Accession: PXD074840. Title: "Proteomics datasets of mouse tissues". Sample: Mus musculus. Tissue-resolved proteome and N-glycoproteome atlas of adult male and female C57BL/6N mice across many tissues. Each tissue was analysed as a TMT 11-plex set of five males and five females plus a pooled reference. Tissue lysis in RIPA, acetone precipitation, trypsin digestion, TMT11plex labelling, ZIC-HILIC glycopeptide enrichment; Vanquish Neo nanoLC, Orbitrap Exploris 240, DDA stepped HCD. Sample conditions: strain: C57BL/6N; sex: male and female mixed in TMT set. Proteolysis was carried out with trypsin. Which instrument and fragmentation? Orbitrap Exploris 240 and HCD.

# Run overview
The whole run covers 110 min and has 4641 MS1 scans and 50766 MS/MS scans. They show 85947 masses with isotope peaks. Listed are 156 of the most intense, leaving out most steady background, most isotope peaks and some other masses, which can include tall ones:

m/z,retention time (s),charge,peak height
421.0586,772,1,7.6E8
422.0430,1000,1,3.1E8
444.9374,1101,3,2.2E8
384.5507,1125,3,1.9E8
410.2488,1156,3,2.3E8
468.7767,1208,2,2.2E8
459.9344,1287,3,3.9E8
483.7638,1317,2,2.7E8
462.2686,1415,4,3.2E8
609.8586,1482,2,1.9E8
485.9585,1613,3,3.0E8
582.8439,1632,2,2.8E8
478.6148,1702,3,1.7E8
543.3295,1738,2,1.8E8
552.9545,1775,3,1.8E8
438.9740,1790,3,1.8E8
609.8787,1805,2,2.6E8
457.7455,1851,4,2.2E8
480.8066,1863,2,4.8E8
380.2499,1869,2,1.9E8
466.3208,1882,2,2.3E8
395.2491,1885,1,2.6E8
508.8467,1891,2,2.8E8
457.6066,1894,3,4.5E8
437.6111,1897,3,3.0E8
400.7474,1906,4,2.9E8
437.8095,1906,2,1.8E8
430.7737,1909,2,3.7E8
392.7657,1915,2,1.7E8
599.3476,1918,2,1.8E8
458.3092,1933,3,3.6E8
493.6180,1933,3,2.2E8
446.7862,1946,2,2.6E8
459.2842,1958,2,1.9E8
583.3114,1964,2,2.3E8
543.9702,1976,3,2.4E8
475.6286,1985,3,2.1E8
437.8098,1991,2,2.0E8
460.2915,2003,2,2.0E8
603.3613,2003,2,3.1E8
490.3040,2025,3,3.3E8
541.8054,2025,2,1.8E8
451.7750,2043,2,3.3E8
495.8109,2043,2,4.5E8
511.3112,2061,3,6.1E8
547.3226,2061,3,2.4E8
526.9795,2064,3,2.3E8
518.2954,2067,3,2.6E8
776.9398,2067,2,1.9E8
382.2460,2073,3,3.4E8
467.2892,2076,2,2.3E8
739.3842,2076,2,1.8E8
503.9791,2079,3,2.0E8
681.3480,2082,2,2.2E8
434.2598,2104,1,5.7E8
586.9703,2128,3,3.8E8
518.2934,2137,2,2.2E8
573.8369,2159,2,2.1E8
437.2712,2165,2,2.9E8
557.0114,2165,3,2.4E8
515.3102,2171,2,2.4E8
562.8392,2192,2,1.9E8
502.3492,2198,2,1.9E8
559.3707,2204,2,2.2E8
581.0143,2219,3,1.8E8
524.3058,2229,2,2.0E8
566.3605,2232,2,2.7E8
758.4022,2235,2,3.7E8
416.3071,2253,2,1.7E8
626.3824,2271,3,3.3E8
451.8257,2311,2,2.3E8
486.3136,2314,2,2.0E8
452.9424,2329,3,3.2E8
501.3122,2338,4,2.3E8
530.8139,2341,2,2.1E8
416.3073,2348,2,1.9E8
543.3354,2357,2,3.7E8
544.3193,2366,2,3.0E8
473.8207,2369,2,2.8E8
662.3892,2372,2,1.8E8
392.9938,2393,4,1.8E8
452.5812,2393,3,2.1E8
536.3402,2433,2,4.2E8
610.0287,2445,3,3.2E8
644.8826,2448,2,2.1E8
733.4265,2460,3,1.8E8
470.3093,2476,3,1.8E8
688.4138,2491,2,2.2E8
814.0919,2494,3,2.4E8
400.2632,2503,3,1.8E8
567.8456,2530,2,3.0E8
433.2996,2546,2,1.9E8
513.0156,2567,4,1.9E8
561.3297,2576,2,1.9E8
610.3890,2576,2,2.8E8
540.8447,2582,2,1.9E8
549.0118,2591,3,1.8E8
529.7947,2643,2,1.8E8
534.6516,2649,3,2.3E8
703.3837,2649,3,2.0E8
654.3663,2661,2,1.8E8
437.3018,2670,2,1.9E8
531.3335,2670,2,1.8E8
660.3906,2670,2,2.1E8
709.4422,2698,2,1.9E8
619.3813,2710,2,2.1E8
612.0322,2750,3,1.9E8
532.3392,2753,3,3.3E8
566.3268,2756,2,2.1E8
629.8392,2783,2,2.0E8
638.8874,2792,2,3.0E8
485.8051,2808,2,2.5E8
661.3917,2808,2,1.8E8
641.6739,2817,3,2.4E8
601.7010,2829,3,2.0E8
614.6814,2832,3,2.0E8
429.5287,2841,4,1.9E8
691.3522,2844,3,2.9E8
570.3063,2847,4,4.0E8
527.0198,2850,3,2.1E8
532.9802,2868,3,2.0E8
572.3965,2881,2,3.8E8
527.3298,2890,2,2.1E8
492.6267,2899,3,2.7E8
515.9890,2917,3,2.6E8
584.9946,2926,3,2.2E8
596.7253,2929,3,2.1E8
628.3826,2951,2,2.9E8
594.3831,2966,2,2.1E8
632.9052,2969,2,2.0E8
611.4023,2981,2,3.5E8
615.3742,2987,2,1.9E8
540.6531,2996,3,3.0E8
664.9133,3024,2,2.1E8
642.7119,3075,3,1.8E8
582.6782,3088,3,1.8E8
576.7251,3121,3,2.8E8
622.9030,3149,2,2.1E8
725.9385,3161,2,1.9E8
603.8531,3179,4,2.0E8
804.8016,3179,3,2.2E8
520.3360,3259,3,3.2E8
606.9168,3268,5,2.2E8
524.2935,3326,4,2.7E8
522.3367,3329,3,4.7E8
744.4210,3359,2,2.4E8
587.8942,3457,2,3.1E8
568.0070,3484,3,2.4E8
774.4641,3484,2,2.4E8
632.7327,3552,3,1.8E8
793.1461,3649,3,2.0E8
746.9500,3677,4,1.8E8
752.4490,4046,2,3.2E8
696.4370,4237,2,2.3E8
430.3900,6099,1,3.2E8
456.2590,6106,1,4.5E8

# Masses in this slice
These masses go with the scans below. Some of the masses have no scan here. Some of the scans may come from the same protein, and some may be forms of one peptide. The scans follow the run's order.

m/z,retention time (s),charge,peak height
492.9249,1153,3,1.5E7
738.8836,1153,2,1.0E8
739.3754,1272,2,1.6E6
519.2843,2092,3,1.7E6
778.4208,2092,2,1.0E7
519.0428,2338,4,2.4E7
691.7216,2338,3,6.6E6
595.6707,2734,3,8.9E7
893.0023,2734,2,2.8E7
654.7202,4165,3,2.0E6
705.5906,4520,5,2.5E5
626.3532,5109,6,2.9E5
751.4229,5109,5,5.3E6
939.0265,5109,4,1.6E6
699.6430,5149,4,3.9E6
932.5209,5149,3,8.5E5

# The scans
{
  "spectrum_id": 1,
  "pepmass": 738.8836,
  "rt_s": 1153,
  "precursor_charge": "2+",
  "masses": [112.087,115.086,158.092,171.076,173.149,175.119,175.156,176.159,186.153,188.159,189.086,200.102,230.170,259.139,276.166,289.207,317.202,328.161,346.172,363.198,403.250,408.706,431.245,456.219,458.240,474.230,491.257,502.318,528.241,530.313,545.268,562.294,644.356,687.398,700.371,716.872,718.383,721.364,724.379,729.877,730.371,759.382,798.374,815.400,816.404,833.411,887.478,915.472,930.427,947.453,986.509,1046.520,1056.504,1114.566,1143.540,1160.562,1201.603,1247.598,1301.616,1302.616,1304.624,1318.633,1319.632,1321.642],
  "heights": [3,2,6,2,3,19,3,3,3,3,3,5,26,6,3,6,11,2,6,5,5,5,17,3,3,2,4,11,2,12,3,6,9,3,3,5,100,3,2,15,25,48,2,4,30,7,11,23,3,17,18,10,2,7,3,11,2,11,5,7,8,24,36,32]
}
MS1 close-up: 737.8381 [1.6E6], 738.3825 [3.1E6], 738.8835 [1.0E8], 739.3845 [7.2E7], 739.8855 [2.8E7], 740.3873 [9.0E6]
Peptide call: [TMT6plex]-SNVNDGVAQSTR [0.99]
Protein: Triosephosphate isomerase (Tpi1, P17751)
Assignments:
175.119	y(1) +R
276.166	y(2) +T
363.198	y(3) +S
491.257	y(4) +Q
562.294	y(5) +A
718.383	y(7) +GV
833.411	y(8) +D
947.453	y(9) +N
474.230	y(9)^2+
1046.520	y(10) +V
1160.562	y(11) +N
317.202	b(1) +[TMT6plex]-S
431.245	b(2) +N
530.313	b(3) +V
644.356	b(4) +N
759.382	b(5) +D
816.404	b(6) +G
915.472	b(7) +V
986.509	b(8) +A
1114.566	b(9) +Q
1201.603	b(10) +S
158.092	y(1)-NH3
259.139	y(2)-NH3
346.172	y(3)-NH3
545.268	y(5)-NH3
700.371	y(7)-H2O
815.400	y(8)-H2O
930.427	y(9)-NH3
1143.540	y(11)-NH3
289.207	a(1)
403.250	a(2)
502.318	a(3)
887.478	a(7)
729.877	prec-H2O^2+
730.371	prec-NH3^2+
171.076	ST-H2O internal
189.086	ST internal
200.102	AQ internal
328.161	NVN internal
112.087	imm. R-NH3
230.170	whole tag

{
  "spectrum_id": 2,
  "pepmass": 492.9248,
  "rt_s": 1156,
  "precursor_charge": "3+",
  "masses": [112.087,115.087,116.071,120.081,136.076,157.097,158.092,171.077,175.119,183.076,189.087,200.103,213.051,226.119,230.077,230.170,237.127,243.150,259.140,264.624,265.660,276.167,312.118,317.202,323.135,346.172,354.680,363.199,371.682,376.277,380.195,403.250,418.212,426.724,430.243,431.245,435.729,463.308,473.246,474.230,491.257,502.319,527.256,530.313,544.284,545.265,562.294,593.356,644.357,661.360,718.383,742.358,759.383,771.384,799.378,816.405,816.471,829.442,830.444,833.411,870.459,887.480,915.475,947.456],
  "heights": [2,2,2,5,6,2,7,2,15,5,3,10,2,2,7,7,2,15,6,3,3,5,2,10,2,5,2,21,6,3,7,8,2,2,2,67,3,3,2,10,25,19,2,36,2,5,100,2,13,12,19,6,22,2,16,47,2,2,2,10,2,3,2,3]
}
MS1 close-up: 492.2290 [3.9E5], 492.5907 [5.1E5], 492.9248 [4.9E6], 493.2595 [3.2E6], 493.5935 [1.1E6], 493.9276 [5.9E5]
Same neutral mass as scan 1, at another charge and at about the same time. Shared peaks include scan 1's y(2), y(3), y(4), y(5), y(7), y(8), y(9) and y(9)^2+.
Peptide call: [TMT6plex]-SNVNDGVAQSTR [0.99]
Protein: Triosephosphate isomerase (Tpi1, P17751)
Assignments:
175.119	y(1) +R
276.167	y(2) +T
363.199	y(3) +S
491.257	y(4) +Q
562.294	y(5) +A
661.360	y(6) +V
718.383	y(7) +G
833.411	y(8) +D
947.456	y(9) +N
474.230	y(9)^2+
317.202	b(1) +[TMT6plex]-S
431.245	b(2) +N
530.313	b(3) +V
644.357	b(4) +N
759.383	b(5) +D
816.405	b(6) +G
915.475	b(7) +V
158.092	y(1)-NH3
259.140	y(2)-NH3
346.172	y(3)-NH3
473.246	y(4)-H2O
237.127	y(4)-H2O^2+
544.284	y(5)-H2O
545.265	y(5)-NH3
742.358	b(5)-NH3
799.378	b(6)-NH3
403.250	a(2)
502.319	a(3)
887.480	a(7)
157.097	GV internal
171.077	ST-H2O internal
189.087	ST internal
200.103	AQ internal
230.077	ND internal
112.087	imm. R-NH3
230.170	whole tag

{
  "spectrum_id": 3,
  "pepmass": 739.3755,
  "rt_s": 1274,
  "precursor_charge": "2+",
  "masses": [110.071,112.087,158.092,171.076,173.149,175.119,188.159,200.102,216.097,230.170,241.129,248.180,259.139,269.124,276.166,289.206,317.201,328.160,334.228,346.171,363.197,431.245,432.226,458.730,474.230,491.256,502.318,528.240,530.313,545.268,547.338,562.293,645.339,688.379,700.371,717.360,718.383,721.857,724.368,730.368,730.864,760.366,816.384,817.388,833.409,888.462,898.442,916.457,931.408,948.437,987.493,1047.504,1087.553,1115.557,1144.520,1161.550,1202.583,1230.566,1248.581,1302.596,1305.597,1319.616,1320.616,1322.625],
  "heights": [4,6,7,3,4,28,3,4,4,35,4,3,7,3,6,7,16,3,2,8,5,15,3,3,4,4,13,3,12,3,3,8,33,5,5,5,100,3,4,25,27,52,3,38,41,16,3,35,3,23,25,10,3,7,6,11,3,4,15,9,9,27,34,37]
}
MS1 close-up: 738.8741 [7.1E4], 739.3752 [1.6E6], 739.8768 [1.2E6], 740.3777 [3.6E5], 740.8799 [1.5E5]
Relative to scan 1, this peptide measures about 0.98 Da heavier. Recurring here: that scan's b(3), y(1), y(2), y(3), y(4), y(5), y(7) and y(8). Shifted by that mass: that scan's b(4) to 645.339, b(5) to 760.366, b(6) to 817.388, b(7) to 916.457, b(8) to 987.493.
Peptide call: [TMT6plex]-SNVN[Deamidated]DGVAQSTR [0.99]
Protein: Triosephosphate isomerase (Tpi1, P17751)
Assignments:
175.119	y(1) +R
276.166	y(2) +T
363.197	y(3) +S
491.256	y(4) +Q
562.293	y(5) +A
718.383	y(7) +GV
833.409	y(8) +D
948.437	y(9) +N[Deamidated]
1047.504	y(10) +V
1161.550	y(11) +N
317.201	b(1) +[TMT6plex]-S
431.245	b(2) +N
530.313	b(3) +V
645.339	b(4) +N[Deamidated]
760.366	b(5) +D
817.388	b(6) +G
916.457	b(7) +V
987.493	b(8) +A
1115.557	b(9) +Q
1202.583	b(10) +S
158.092	y(1)-NH3
259.139	y(2)-NH3
346.171	y(3)-NH3
474.230	y(4)-NH3
545.268	y(5)-NH3
700.371	y(7)-H2O
816.384	y(8)-NH3
931.408	y(9)-NH3
1144.520	y(11)-NH3
898.442	b(7)-H2O
289.206	a(1)
502.318	a(3)
888.462	a(7)
1087.553	a(9)
730.368	prec-H2O^2+
730.864	prec-NH3^2+
200.102	AQ internal
216.097	QS internal
112.087	imm. R-NH3
230.170	whole tag

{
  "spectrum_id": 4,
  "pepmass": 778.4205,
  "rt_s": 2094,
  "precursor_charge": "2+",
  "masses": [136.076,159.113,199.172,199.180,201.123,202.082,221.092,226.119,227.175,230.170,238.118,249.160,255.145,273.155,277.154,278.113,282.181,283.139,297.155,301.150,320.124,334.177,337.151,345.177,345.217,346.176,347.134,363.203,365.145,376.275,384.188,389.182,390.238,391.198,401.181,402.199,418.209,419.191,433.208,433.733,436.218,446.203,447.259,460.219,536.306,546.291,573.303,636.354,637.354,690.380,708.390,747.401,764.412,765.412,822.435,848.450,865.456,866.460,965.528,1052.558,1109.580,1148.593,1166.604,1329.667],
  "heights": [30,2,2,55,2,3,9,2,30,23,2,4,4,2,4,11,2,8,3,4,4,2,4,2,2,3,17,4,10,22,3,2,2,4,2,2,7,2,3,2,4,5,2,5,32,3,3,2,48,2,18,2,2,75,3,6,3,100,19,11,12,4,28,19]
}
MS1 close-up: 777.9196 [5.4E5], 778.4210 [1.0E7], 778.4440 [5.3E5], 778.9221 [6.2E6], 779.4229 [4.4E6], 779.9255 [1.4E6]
Peptide call: IIYGGSVTGATC[Carbamidomethyl]K[TMT6plex] [0.99]
Protein: Triosephosphate isomerase (Tpi1, P17751)
Assignments:
376.275	y(1) +K[TMT6plex]
536.306	y(2) +C[Carbamidomethyl]
637.354	y(3) +T
708.390	y(4) +A
765.412	y(5) +G
866.460	y(6) +T
433.733	y(6)^2+
965.528	y(7) +V
1052.558	y(8) +S
1109.580	y(9) +G
1166.604	y(10) +G
1329.667	y(11) +Y
227.175	b(2) +II
390.238	b(3) +Y
447.259	b(4) +G
690.380	b(7) +GSV
848.450	b(9) +TG
747.401	y(5)-H2O
546.291	y(9)-H2O^2+
1148.593	y(10)-H2O
573.303	b(6)-H2O
199.180	a(2)
201.123	VT internal
202.082	GGS internal
221.092	YG internal
249.160	IY-CO internal
277.154	IY internal
278.113	YGG internal
301.150	GGSV internal
334.177	IYG internal
345.177	GSVT internal
365.145	YGGS internal
391.198	IYGG internal
136.076	imm. Y
230.170	whole tag

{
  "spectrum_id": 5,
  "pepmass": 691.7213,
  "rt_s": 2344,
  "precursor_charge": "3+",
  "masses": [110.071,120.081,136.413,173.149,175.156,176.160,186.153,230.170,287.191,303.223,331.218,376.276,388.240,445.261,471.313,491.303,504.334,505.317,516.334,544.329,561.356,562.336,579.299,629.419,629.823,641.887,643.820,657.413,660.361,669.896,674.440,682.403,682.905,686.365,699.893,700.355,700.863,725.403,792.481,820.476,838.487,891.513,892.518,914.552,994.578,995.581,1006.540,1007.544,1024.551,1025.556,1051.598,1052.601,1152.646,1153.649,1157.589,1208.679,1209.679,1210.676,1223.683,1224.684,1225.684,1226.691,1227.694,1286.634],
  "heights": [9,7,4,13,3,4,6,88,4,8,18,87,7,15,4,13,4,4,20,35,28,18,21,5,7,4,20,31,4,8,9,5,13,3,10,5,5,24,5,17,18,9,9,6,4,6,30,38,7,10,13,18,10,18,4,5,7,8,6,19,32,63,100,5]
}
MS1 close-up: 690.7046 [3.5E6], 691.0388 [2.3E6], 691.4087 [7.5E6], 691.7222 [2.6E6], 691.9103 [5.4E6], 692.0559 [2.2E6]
Peptide call: [TMT6plex]-RHVFGESDELIGQK[TMT6plex] [0.90]
Protein: Triosephosphate isomerase (Tpi1, P17751)
Assignments:
376.276	y(1) +K[TMT6plex]
504.334	y(2) +Q
561.356	y(3) +G
674.440	y(4) +I
1157.589	b(8)
579.299	b(8)^2+
1286.634	b(9) +E
643.820	b(9)^2+
700.355	b(10)^2+ +L
544.329	y(3)-NH3
657.413	y(4)-NH3
505.317	b(2)-H2O
1024.551	b(7)-H2O
110.071	imm. H
120.081	imm. F
230.170	whole tag
700.863	b(10)^2+ M+1
Apparently also in the isolation window: [TMT6plex]-TGGVLYADK[TMT6plex]/2 at m/z 691.41, with b(2) 388.240, b(3) 445.261, y(2) 491.303, y(3) 562.336, y(4) 725.403, b(6) 820.476, y(5) 838.487, b(7) 891.513, y(7) 994.578, b(8) 1006.540, y(8) 1051.598

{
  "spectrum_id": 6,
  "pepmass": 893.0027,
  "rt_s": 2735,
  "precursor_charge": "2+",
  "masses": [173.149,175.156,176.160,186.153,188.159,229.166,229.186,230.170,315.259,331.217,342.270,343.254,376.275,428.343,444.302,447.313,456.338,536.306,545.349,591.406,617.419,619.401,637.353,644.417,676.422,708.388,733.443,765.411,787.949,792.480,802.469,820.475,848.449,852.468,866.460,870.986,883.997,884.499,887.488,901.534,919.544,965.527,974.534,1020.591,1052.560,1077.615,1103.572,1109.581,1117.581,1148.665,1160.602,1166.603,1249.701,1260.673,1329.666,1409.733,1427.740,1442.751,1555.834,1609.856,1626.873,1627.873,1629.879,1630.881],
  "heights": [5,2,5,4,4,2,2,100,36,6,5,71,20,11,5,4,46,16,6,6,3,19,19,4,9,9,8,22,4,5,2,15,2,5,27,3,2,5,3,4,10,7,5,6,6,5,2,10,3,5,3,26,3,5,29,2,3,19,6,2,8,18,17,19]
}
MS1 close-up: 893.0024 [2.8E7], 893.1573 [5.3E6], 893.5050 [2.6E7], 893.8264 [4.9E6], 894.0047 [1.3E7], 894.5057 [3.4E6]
Against scan 4, this peptide measures about 229.16 Da heavier. The peaks in common include scan 4's y(4), y(5), y(6), y(7), y(8), y(9), y(10) and y(11). Moved by the same mass: that scan's b(2) to 456.338, b(3) to 619.401, b(4) to 676.422, b(7) to 919.544, b(9) to 1077.615.
Peptide call: [TMT6plex]-IIYGGSVTGATC[Carbamidomethyl]K[TMT6plex] [0.99]
Protein: Triosephosphate isomerase (Tpi1, P17751)
Assignments:
376.275	y(1) +K[TMT6plex]
536.306	y(2) +C[Carbamidomethyl]
637.353	y(3) +T
708.388	y(4) +A
765.411	y(5) +G
866.460	y(6) +T
965.527	y(7) +V
1052.560	y(8) +S
1109.581	y(9) +G
1166.603	y(10) +G
1329.666	y(11) +Y
1442.751	y(12) +I
343.254	b(1) +[TMT6plex]-I
456.338	b(2) +I
619.401	b(3) +Y
676.422	b(4) +G
733.443	b(5) +G
820.475	b(6) +S
919.544	b(7) +V
1020.591	b(8) +T
1077.615	b(9) +G
1249.701	b(11) +AT
1409.733	b(12) +C[Carbamidomethyl]
848.449	y(6)-H2O
802.469	b(6)-H2O
901.534	b(7)-H2O
315.259	a(1)
428.343	a(2)
591.406	a(3)
792.480	a(6)
883.997	prec-H2O^2+
230.170	whole tag
884.499	prec-H2O^2+ M+1

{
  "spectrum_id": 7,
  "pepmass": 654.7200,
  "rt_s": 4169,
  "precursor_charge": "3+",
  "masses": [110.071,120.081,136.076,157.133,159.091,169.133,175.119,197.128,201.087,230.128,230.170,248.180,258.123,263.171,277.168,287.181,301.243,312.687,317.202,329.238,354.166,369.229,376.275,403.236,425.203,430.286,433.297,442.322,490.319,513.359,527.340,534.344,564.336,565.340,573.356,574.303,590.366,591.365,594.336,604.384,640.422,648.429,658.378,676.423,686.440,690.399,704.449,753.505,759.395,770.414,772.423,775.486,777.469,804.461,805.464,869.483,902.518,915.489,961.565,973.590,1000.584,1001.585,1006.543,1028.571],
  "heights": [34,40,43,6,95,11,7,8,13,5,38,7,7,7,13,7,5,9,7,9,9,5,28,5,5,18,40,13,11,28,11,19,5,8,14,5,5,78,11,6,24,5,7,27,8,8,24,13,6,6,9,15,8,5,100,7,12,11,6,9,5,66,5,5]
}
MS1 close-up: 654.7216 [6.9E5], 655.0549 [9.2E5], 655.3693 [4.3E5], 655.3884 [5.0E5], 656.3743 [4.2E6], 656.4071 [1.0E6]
Peptide call: [TMT6plex]-VLAYEPVWAIGTGK[TMT6plex] [0.99]
Protein: Triosephosphate isomerase (Tpi1, P17751)
Assignments:
376.275	y(1) +K[TMT6plex]
433.297	y(2) +G
534.344	y(3) +T
591.365	y(4) +G
704.449	y(5) +I
775.486	y(6) +A
961.565	y(7) +W
329.238	b(1) +[TMT6plex]-V
442.322	b(2) +L
513.359	b(3) +A
676.423	b(4) +Y
805.464	b(5) +E
902.518	b(6) +P
1001.585	b(7) +V
573.356	y(4)-H2O
287.181	y(4)-H2O^2+
686.440	y(5)-H2O
301.243	a(1)
648.429	a(4)
777.469	a(5)
973.590	a(7)
169.133	PV-CO internal
197.128	PV internal
230.128	WA-CO internal
258.123	WA internal
136.076	imm. Y
159.091	imm. W
230.170	whole tag

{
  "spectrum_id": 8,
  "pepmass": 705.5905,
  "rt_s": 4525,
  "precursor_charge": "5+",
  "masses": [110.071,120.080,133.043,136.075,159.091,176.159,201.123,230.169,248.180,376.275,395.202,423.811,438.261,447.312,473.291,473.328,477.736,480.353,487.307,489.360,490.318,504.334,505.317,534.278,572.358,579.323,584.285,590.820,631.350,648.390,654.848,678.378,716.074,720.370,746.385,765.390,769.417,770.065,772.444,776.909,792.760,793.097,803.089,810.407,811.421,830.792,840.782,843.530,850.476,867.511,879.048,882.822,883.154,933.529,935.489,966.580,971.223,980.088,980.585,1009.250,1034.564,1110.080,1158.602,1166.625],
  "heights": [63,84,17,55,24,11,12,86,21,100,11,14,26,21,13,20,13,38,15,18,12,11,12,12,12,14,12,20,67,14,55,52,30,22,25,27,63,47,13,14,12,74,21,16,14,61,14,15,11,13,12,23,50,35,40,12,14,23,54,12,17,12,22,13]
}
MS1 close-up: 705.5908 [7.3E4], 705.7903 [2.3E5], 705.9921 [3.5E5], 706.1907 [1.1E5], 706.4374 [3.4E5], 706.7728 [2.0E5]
Peptide call: VSHALAEGLGVIAC[Carbamidomethyl]IGEK[TMT6plex]LDEREAGITEK[TMT6plex] [0.90]
Protein: Triosephosphate isomerase (Tpi1, P17751)
Assignments:
376.275	y(1) +K[TMT6plex]
505.317	y(2) +E
631.350	y(9)^2+
678.378	y(14)^3+
716.074	y(15)^3+ +I
769.417	y(16)^3+ +C[Carbamidomethyl]
793.097	y(17)^3+ +A
830.792	y(18)^3+ +I
882.822	y(20)^3+ +GV
395.202	b(4)
579.323	b(6) +LA
765.390	b(8) +EG
935.489	b(10) +LG
1034.564	b(11) +V
487.307	y(2)-H2O
110.071	imm. H
133.043	imm. C(cam)
230.169	whole tag
883.154	y(20)^3+ M+1

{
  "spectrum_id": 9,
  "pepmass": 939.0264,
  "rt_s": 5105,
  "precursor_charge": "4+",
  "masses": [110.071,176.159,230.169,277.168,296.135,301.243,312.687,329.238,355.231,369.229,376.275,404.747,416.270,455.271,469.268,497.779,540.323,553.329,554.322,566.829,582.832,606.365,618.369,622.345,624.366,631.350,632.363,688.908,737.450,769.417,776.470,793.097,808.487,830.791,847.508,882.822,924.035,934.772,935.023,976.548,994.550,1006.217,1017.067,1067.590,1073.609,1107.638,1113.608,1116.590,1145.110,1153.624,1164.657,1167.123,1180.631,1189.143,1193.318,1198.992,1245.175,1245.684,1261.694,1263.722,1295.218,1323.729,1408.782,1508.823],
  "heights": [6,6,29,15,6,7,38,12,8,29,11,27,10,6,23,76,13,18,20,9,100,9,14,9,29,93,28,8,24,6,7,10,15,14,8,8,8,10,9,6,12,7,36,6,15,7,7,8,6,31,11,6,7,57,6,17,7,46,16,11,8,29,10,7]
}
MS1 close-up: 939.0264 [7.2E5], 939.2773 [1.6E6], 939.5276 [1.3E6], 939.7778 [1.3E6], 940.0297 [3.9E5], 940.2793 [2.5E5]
Compared with scan 8, this peptide measures about 229.16 Da heavier. Shared peaks include scan 8's y(1), y(9)^2+, y(16)^3+, y(17)^3+, y(18)^3+ and y(20)^3+. Shifted by that mass: that scan's b(4) to 624.366, b(6) to 808.487, b(8) to 994.550, b(10) to 1164.657, b(11) to 1263.722.
Peptide call: [TMT6plex]-VSHALAEGLGVIAC[Carbamidomethyl]IGEK[TMT6plex]LDEREAGITEK[TMT6plex] [0.99]
Protein: Triosephosphate isomerase (Tpi1, P17751)
Assignments:
376.275	y(1) +K[TMT6plex]
606.365	y(3) +TE
776.470	y(5) +GI
847.508	y(6) +A
976.548	y(7) +E
566.829	y(8)^2+ +R
1261.694	y(9) +E
631.350	y(9)^2+
924.035	y(12)^2+ +K[TMT6plex]LD
1017.067	y(14)^2+ +GE
1073.609	y(15)^2+ +I
1153.624	y(16)^2+ +C[Carbamidomethyl]
769.417	y(16)^3+
1189.143	y(17)^2+ +A
793.097	y(17)^3+
1245.684	y(18)^2+ +I
830.791	y(18)^3+
1295.218	y(19)^2+ +V
1323.729	y(20)^2+ +G
882.822	y(20)^3+
1408.782	y(22)^2+ +GL
1508.823	y(24)^2+ +AE
1006.217	y(24)^3+
1067.590	y(26)^3+ +AL
329.238	b(1) +[TMT6plex]-V
416.270	b(2) +S
553.329	b(3) +H
277.168	b(3)^2+
624.366	b(4) +A
312.687	b(4)^2+
737.450	b(5) +L
369.229	b(5)^2+
808.487	b(6) +A
404.747	b(6)^2+
469.268	b(7)^2+ +E
994.550	b(8) +G
497.779	b(8)^2+
1107.638	b(9) +L
554.322	b(9)^2+
1164.657	b(10) +G
582.832	b(10)^2+
1263.722	b(11) +V
632.363	b(11)^2+
688.908	b(12)^2+ +I
622.345	y(9)-H2O^2+
1145.110	y(16)-NH3^2+
1180.631	y(17)-NH3^2+
301.243	a(1)
934.772	prec-NH3^4+
296.135	SHA internal
110.071	imm. H
230.169	whole tag
935.023	prec-NH3^4+ M+1

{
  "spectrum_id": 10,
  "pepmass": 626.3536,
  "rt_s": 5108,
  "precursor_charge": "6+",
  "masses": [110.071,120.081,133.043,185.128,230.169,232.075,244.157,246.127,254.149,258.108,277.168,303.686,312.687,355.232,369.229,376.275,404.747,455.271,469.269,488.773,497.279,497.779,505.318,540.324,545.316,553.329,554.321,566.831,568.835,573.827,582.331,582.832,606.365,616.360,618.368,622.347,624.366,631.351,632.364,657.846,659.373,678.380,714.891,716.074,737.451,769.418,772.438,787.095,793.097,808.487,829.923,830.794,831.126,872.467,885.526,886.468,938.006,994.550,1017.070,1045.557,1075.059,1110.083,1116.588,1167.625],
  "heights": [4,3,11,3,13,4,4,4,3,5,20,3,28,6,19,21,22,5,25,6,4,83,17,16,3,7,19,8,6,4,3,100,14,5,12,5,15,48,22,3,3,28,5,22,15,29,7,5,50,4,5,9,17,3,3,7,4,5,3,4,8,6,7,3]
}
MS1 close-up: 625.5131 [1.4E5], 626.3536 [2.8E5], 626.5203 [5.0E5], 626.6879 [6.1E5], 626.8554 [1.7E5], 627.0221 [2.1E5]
Same neutral mass as scan 9, at another charge and at about the same time. The peaks in common include scan 9's y(1), y(3), y(8)^2+, y(9)^2+, y(14)^2+, y(16)^3+, y(17)^3+ and y(18)^3+.
Peptide call: [TMT6plex]-VSHALAEGLGVIAC[Carbamidomethyl]IGEK[TMT6plex]LDEREAGITEK[TMT6plex] [0.99]
Protein: Triosephosphate isomerase (Tpi1, P17751)
Assignments:
376.275	y(1) +K[TMT6plex]
505.318	y(2) +E
606.365	y(3) +T
303.686	y(3)^2+
566.831	y(8)^2+
631.351	y(9)^2+ +E
616.360	y(12)^3+ +K[TMT6plex]LD
659.373	y(13)^3+ +E
1017.070	y(14)^2+ +G
678.380	y(14)^3+
716.074	y(15)^3+ +I
769.418	y(16)^3+ +C[Carbamidomethyl]
793.097	y(17)^3+ +A
830.794	y(18)^3+ +I
553.329	b(3) +[TMT6plex]-VSH
277.168	b(3)^2+
624.366	b(4) +A
312.687	b(4)^2+
737.451	b(5) +L
369.229	b(5)^2+
808.487	b(6) +A
404.747	b(6)^2+
469.269	b(7)^2+ +E
994.550	b(8) +G
497.779	b(8)^2+
554.321	b(9)^2+ +L
582.832	b(10)^2+ +G
632.364	b(11)^2+ +V
244.157	y(2)-H2O^2+
622.347	y(9)-H2O^2+
545.316	b(9)-H2O^2+
573.827	b(10)-H2O^2+
185.128	AL internal
232.075	AC[Carbamidomethyl] internal
258.108	AEG internal
110.071	imm. H
133.043	imm. C(cam)
230.169	whole tag
831.126	y(18)^3+ M+1

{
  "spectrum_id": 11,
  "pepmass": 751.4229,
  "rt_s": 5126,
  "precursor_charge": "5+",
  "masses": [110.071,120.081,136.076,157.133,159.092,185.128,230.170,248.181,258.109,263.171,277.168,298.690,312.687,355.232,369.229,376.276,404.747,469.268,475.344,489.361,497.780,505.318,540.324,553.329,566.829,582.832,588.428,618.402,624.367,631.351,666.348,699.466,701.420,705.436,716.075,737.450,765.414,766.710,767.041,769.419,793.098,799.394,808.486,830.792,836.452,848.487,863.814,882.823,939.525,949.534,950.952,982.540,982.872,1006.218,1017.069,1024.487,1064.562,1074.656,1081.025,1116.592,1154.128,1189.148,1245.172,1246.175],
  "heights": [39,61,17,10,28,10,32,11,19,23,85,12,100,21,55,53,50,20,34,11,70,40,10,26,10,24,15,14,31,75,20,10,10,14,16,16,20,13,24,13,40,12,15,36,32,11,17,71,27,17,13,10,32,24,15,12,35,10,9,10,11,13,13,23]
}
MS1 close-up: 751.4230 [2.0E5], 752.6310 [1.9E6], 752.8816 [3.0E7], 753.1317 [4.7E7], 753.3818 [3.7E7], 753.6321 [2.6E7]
The same neutral mass as scan 10, at another charge and at about the same time. Shared peaks include that scan's y(2), y(8)^2+, y(9)^2+, y(14)^2+, y(15)^3+, y(16)^3+, y(17)^3+ and y(18)^3+.
Peptide call: [TMT6plex]-VSHALAEGLGVIAC[Carbamidomethyl]IGEK[TMT6plex]LDEREAGITEK[TMT6plex] [0.98]
Protein: Triosephosphate isomerase (Tpi1, P17751)
Assignments:
376.276	y(1) +K[TMT6plex]
505.318	y(2) +E
566.829	y(8)^2+
631.351	y(9)^2+ +E
1017.069	y(14)^2+
716.075	y(15)^3+ +I
769.419	y(16)^3+ +C[Carbamidomethyl]
1189.148	y(17)^2+ +A
793.098	y(17)^3+
830.792	y(18)^3+ +I
863.814	y(19)^3+ +V
882.823	y(20)^3+ +G
939.525	y(22)^3+ +GL
982.540	y(23)^3+ +E
1006.218	y(24)^3+ +A
553.329	b(3) +[TMT6plex]-VSH
277.168	b(3)^2+
624.367	b(4) +A
312.687	b(4)^2+
737.450	b(5) +L
369.229	b(5)^2+
808.486	b(6) +A
404.747	b(6)^2+
469.268	b(7)^2+ +E
497.780	b(8)^2+ +G
582.832	b(10)^2+ +LG
157.133	AL-CO internal
185.128	AL internal
258.109	AEG internal
110.071	imm. H
230.170	whole tag
982.872	y(23)^3+ M+1

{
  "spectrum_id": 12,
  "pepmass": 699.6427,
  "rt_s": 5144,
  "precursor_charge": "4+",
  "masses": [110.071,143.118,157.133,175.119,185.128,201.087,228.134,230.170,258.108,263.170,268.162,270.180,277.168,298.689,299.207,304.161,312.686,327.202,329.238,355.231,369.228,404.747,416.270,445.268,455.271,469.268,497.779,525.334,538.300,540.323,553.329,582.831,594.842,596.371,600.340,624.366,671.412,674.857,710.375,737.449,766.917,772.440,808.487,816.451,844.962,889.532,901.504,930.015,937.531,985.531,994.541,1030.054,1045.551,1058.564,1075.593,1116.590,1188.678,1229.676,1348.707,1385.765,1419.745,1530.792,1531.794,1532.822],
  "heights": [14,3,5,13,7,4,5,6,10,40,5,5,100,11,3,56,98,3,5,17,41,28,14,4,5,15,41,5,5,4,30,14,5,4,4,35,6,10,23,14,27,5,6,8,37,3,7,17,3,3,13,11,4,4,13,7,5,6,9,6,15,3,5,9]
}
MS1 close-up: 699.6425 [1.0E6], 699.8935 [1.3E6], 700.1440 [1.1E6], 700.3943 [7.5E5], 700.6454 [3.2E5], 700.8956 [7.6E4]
Against scan 9, the neutral mass is about 957.53 Da lighter. Shared peaks include that scan's b(5), b(5)^2+, b(6), b(6)^2+, b(7)^2+, b(8), b(8)^2+ and b(10)^2+. Moved by the same mass, divided by the ion's charge: that scan's y(9) to 304.161 (y(2) here), y(12)^2+ to 445.268 (y(5)^2+ here), y(14)^2+ to 538.300 (y(7)^2+ here), y(15)^2+ to 594.842 (y(8)^2+ here), y(16)^2+ to 674.857 (y(9)^2+ here).
Peptide call: [TMT6plex]-VSHALAEGLGVIAC[Carbamidomethyl]IGEK[TMT6plex]LDER [0.99]
Protein: Triosephosphate isomerase (Tpi1, P17751)
Assignments:
175.119	y(1) +R
304.161	y(2) +E
889.532	y(5) +K[TMT6plex]LD
445.268	y(5)^2+
1075.593	y(7) +GE
538.300	y(7)^2+
1188.678	y(8) +I
594.842	y(8)^2+
1348.707	y(9) +C[Carbamidomethyl]
674.857	y(9)^2+
1419.745	y(10) +A
710.375	y(10)^2+
1532.822	y(11) +I
766.917	y(11)^2+
816.451	y(12)^2+ +V
844.962	y(13)^2+ +G
901.504	y(14)^2+ +L
930.015	y(15)^2+ +G
1030.054	y(17)^2+ +AE
329.238	b(1) +[TMT6plex]-V
416.270	b(2) +S
553.329	b(3) +H
277.168	b(3)^2+
624.366	b(4) +A
312.686	b(4)^2+
737.449	b(5) +L
369.228	b(5)^2+
808.487	b(6) +A
404.747	b(6)^2+
937.531	b(7) +E
469.268	b(7)^2+
994.541	b(8) +G
497.779	b(8)^2+
582.831	b(10)^2+ +LG
1058.564	y(7)-NH3
985.531	y(16)-H2O^2+
268.162	b(3)-H2O^2+
525.334	a(3)
596.371	a(4)
157.133	AL-CO internal
185.128	AL internal
201.087	AE internal
228.134	GLG internal
258.108	AEG internal
270.180	LGV internal
327.202	GLGV internal
110.071	imm. H
230.170	whole tag

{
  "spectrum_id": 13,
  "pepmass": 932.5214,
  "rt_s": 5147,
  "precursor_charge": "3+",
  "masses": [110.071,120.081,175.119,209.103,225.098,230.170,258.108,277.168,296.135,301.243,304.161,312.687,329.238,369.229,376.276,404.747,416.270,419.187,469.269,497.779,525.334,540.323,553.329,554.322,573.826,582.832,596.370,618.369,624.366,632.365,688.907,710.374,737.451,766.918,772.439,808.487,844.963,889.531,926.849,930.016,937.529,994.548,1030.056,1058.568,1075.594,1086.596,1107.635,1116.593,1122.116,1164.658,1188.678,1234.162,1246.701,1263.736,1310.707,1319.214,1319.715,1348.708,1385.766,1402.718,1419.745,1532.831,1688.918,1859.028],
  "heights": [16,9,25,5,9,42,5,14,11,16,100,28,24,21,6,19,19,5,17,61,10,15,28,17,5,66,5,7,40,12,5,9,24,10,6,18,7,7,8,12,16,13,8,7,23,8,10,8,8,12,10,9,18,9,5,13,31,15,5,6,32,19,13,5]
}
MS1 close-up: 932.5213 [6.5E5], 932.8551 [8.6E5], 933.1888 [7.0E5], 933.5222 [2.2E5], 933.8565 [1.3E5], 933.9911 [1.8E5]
Same neutral mass as scan 12, at another charge and at about the same time. Shared peaks include that scan's y(9), y(10), y(10)^2+, y(11), y(11)^2+, y(13)^2+, y(15)^2+ and y(17)^2+.
Peptide call: [TMT6plex]-VSHALAEGLGVIAC[Carbamidomethyl]IGEK[TMT6plex]LDER [0.99]
Protein: Triosephosphate isomerase (Tpi1, P17751)
Assignments:
175.119	y(1) +R
304.161	y(2) +E
419.187	y(3) +D
889.531	y(5) +K[TMT6plex]L
1075.594	y(7) +GE
1188.678	y(8) +I
1348.708	y(9) +C[Carbamidomethyl]
1419.745	y(10) +A
710.374	y(10)^2+
1532.831	y(11) +I
766.918	y(11)^2+
1688.918	y(13) +GV
844.963	y(13)^2+
1859.028	y(15) +GL
930.016	y(15)^2+
1030.056	y(17)^2+ +AE
1086.596	y(18)^2+ +L
1122.116	y(19)^2+ +A
1234.162	y(21)^2+ +SH
329.238	b(1) +[TMT6plex]-V
416.270	b(2) +S
553.329	b(3) +H
277.168	b(3)^2+
624.366	b(4) +A
312.687	b(4)^2+
737.451	b(5) +L
369.229	b(5)^2+
808.487	b(6) +A
404.747	b(6)^2+
937.529	b(7) +E
469.269	b(7)^2+
994.548	b(8) +G
497.779	b(8)^2+
1107.635	b(9) +L
554.322	b(9)^2+
1164.658	b(10) +G
582.832	b(10)^2+
1263.736	b(11) +V
632.365	b(11)^2+
688.907	b(12)^2+ +I
1246.701	b(20)^2+
1058.568	y(7)-NH3
1402.718	y(10)-NH3
573.826	b(10)-H2O^2+
301.243	a(1)
525.334	a(3)
596.370	a(4)
926.849	prec-NH3^3+
209.103	HA internal
225.098	SH internal
258.108	AEG internal
296.135	SHA internal
110.071	imm. H
230.170	whole tag

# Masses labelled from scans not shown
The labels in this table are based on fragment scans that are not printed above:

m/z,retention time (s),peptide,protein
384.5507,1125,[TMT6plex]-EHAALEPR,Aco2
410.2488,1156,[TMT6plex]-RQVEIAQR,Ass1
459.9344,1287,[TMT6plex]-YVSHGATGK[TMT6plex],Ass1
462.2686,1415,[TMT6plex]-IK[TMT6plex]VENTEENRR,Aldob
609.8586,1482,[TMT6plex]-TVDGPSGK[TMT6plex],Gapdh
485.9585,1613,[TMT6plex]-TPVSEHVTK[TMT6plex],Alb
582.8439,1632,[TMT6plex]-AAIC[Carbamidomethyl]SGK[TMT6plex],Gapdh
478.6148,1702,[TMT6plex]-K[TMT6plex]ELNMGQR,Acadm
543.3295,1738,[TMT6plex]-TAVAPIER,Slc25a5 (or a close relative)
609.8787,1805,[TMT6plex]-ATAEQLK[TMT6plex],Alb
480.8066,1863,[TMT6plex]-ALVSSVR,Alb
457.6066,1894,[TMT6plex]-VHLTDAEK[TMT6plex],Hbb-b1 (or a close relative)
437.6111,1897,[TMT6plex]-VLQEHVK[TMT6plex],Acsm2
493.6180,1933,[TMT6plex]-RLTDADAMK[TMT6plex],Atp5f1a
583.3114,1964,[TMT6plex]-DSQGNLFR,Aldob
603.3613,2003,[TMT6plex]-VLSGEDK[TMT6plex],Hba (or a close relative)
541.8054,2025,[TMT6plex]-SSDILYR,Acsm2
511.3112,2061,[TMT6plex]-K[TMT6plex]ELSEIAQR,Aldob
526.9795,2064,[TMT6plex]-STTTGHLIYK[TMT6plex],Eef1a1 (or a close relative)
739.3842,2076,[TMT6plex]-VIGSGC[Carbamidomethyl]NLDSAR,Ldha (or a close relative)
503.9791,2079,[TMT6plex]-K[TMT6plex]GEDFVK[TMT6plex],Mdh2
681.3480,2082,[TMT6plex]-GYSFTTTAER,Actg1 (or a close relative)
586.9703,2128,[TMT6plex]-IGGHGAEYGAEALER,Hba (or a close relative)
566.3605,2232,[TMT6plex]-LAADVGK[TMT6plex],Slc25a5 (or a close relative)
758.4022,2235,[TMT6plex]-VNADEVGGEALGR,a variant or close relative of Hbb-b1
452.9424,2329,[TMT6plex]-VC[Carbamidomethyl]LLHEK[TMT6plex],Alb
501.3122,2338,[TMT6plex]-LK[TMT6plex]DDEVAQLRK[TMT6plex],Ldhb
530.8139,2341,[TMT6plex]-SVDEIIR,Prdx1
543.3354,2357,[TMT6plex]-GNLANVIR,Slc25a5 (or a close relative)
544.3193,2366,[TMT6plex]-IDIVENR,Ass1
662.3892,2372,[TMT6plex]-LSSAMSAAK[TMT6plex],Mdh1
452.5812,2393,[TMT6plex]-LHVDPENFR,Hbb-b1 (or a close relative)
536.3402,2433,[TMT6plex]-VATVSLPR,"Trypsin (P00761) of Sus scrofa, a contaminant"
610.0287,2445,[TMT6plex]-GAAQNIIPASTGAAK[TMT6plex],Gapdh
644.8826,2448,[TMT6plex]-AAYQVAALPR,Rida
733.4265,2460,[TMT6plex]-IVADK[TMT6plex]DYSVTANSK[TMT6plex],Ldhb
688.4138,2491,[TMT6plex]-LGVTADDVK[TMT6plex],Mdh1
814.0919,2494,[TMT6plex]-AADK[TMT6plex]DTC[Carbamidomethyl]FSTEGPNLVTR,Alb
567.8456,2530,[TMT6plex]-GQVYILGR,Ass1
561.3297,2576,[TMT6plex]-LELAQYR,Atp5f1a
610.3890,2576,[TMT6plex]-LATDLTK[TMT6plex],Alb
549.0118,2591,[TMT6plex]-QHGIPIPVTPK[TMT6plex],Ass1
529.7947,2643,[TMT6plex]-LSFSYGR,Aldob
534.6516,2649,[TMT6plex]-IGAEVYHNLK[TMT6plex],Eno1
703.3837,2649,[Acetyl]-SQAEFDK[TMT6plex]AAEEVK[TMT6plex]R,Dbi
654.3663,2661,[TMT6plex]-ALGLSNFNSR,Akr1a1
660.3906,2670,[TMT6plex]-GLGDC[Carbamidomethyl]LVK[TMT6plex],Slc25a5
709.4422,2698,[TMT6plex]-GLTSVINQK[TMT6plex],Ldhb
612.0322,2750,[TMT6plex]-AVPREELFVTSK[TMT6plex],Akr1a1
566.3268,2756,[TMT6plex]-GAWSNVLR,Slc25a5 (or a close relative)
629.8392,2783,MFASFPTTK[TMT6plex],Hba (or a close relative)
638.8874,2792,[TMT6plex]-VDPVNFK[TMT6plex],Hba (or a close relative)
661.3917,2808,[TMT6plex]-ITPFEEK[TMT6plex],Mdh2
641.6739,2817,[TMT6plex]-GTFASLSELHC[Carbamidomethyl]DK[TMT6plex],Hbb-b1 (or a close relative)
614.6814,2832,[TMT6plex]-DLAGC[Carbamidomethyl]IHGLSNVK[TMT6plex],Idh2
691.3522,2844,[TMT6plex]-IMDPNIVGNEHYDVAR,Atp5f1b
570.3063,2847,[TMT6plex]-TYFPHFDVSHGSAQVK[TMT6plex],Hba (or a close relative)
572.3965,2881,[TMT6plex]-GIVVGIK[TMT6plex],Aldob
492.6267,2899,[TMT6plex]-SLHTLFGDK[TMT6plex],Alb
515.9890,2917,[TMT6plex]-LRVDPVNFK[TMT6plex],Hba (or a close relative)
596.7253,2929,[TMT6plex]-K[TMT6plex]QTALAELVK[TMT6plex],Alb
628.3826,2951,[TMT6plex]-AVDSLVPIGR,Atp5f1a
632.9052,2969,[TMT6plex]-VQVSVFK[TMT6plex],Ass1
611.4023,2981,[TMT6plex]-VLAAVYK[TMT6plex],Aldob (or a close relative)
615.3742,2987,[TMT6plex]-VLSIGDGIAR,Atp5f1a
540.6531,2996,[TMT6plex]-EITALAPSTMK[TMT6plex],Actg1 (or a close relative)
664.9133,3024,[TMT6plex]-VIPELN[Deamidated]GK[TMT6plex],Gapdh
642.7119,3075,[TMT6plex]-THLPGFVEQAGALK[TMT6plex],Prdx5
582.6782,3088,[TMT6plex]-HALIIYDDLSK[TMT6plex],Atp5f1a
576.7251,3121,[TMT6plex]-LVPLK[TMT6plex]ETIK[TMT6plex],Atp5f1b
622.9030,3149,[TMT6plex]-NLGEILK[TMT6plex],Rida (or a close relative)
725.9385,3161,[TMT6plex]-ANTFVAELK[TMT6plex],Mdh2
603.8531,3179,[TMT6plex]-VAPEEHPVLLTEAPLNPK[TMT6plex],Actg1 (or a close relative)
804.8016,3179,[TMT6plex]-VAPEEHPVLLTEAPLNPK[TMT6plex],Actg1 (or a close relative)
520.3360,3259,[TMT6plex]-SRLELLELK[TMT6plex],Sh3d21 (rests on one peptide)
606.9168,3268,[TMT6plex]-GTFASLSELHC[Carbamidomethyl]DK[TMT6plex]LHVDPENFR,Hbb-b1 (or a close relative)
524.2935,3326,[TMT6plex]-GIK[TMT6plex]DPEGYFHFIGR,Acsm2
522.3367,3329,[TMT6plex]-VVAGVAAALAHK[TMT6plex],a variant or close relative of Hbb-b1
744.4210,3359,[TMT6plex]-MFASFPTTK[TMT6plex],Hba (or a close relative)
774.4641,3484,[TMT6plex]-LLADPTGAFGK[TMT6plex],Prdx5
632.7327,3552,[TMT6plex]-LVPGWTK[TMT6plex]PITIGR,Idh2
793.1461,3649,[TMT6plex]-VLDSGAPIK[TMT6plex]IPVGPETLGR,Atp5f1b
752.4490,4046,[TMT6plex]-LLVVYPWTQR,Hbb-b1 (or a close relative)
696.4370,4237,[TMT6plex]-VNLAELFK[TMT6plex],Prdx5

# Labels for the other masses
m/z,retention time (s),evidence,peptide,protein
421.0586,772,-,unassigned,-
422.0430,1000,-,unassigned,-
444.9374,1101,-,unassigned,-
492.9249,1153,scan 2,[TMT6plex]-SNVNDGVAQSTR,Tpi1
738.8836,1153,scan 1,[TMT6plex]-SNVNDGVAQSTR,Tpi1
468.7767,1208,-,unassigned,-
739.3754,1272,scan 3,[TMT6plex]-SNVN[Deamidated]DGVAQSTR,Tpi1
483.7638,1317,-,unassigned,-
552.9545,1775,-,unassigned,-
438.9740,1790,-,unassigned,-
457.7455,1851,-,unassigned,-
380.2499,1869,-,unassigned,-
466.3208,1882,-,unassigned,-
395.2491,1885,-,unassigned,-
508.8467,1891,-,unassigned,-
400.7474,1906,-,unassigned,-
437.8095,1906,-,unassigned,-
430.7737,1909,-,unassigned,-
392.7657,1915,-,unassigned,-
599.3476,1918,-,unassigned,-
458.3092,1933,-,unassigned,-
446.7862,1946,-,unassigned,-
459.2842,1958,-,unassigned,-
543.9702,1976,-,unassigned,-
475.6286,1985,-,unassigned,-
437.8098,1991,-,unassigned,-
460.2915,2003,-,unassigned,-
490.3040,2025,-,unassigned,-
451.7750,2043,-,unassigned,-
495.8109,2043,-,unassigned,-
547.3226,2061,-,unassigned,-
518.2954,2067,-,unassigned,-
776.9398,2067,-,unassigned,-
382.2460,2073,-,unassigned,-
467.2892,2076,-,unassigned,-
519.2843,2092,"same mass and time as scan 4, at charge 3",IIYGGSVTGATC[Carbamidomethyl]K[TMT6plex],Tpi1
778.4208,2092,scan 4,IIYGGSVTGATC[Carbamidomethyl]K[TMT6plex],Tpi1
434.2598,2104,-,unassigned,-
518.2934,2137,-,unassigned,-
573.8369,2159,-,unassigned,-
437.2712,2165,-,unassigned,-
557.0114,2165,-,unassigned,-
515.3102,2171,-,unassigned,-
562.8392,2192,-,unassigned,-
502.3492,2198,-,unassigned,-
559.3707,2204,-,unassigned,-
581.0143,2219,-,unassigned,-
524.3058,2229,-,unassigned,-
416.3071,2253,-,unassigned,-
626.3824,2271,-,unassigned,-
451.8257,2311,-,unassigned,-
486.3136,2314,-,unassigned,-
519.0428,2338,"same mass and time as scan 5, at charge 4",[TMT6plex]-RHVFGESDELIGQK[TMT6plex],Tpi1
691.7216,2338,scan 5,[TMT6plex]-RHVFGESDELIGQK[TMT6plex],Tpi1
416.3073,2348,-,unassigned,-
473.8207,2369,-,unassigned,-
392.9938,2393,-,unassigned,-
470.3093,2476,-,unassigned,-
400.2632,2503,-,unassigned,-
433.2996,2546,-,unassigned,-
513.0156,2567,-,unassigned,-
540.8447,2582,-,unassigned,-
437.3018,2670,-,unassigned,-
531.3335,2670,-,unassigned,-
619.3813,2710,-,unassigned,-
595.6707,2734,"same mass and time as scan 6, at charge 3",[TMT6plex]-IIYGGSVTGATC[Carbamidomethyl]K[TMT6plex],Tpi1
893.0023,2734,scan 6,[TMT6plex]-IIYGGSVTGATC[Carbamidomethyl]K[TMT6plex],Tpi1
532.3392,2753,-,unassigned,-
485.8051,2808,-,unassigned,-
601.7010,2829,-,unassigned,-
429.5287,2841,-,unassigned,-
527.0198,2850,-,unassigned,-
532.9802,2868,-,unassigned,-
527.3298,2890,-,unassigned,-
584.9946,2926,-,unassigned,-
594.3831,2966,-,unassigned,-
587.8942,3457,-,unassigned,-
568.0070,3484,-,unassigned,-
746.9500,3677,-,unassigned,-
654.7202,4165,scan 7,[TMT6plex]-VLAYEPVWAIGTGK[TMT6plex],Tpi1
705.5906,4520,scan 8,VSHALAEGLGVIAC[Carbamidomethyl]IGEK[TMT6plex]LDEREAGITEK[TMT6plex],Tpi1
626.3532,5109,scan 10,[TMT6plex]-VSHALAEGLGVIAC[Carbamidomethyl]IGEK[TMT6plex]LDEREAGITEK[TMT6plex],Tpi1
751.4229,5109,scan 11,[TMT6plex]-VSHALAEGLGVIAC[Carbamidomethyl]IGEK[TMT6plex]LDEREAGITEK[TMT6plex],Tpi1
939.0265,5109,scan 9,[TMT6plex]-VSHALAEGLGVIAC[Carbamidomethyl]IGEK[TMT6plex]LDEREAGITEK[TMT6plex],Tpi1
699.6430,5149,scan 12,[TMT6plex]-VSHALAEGLGVIAC[Carbamidomethyl]IGEK[TMT6plex]LDER,Tpi1
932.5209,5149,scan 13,[TMT6plex]-VSHALAEGLGVIAC[Carbamidomethyl]IGEK[TMT6plex]LDER,Tpi1
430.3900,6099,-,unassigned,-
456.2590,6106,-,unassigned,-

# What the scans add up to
- Scans 1, 2, 3, 4, 5, 6, 7, 8, 9, 10, 11, 12 and 13: 6 peptides of Triosephosphate isomerase (Tpi1, P17751). These scans cover residues 100-142, 162-175 and 195-219 of its 249 residues.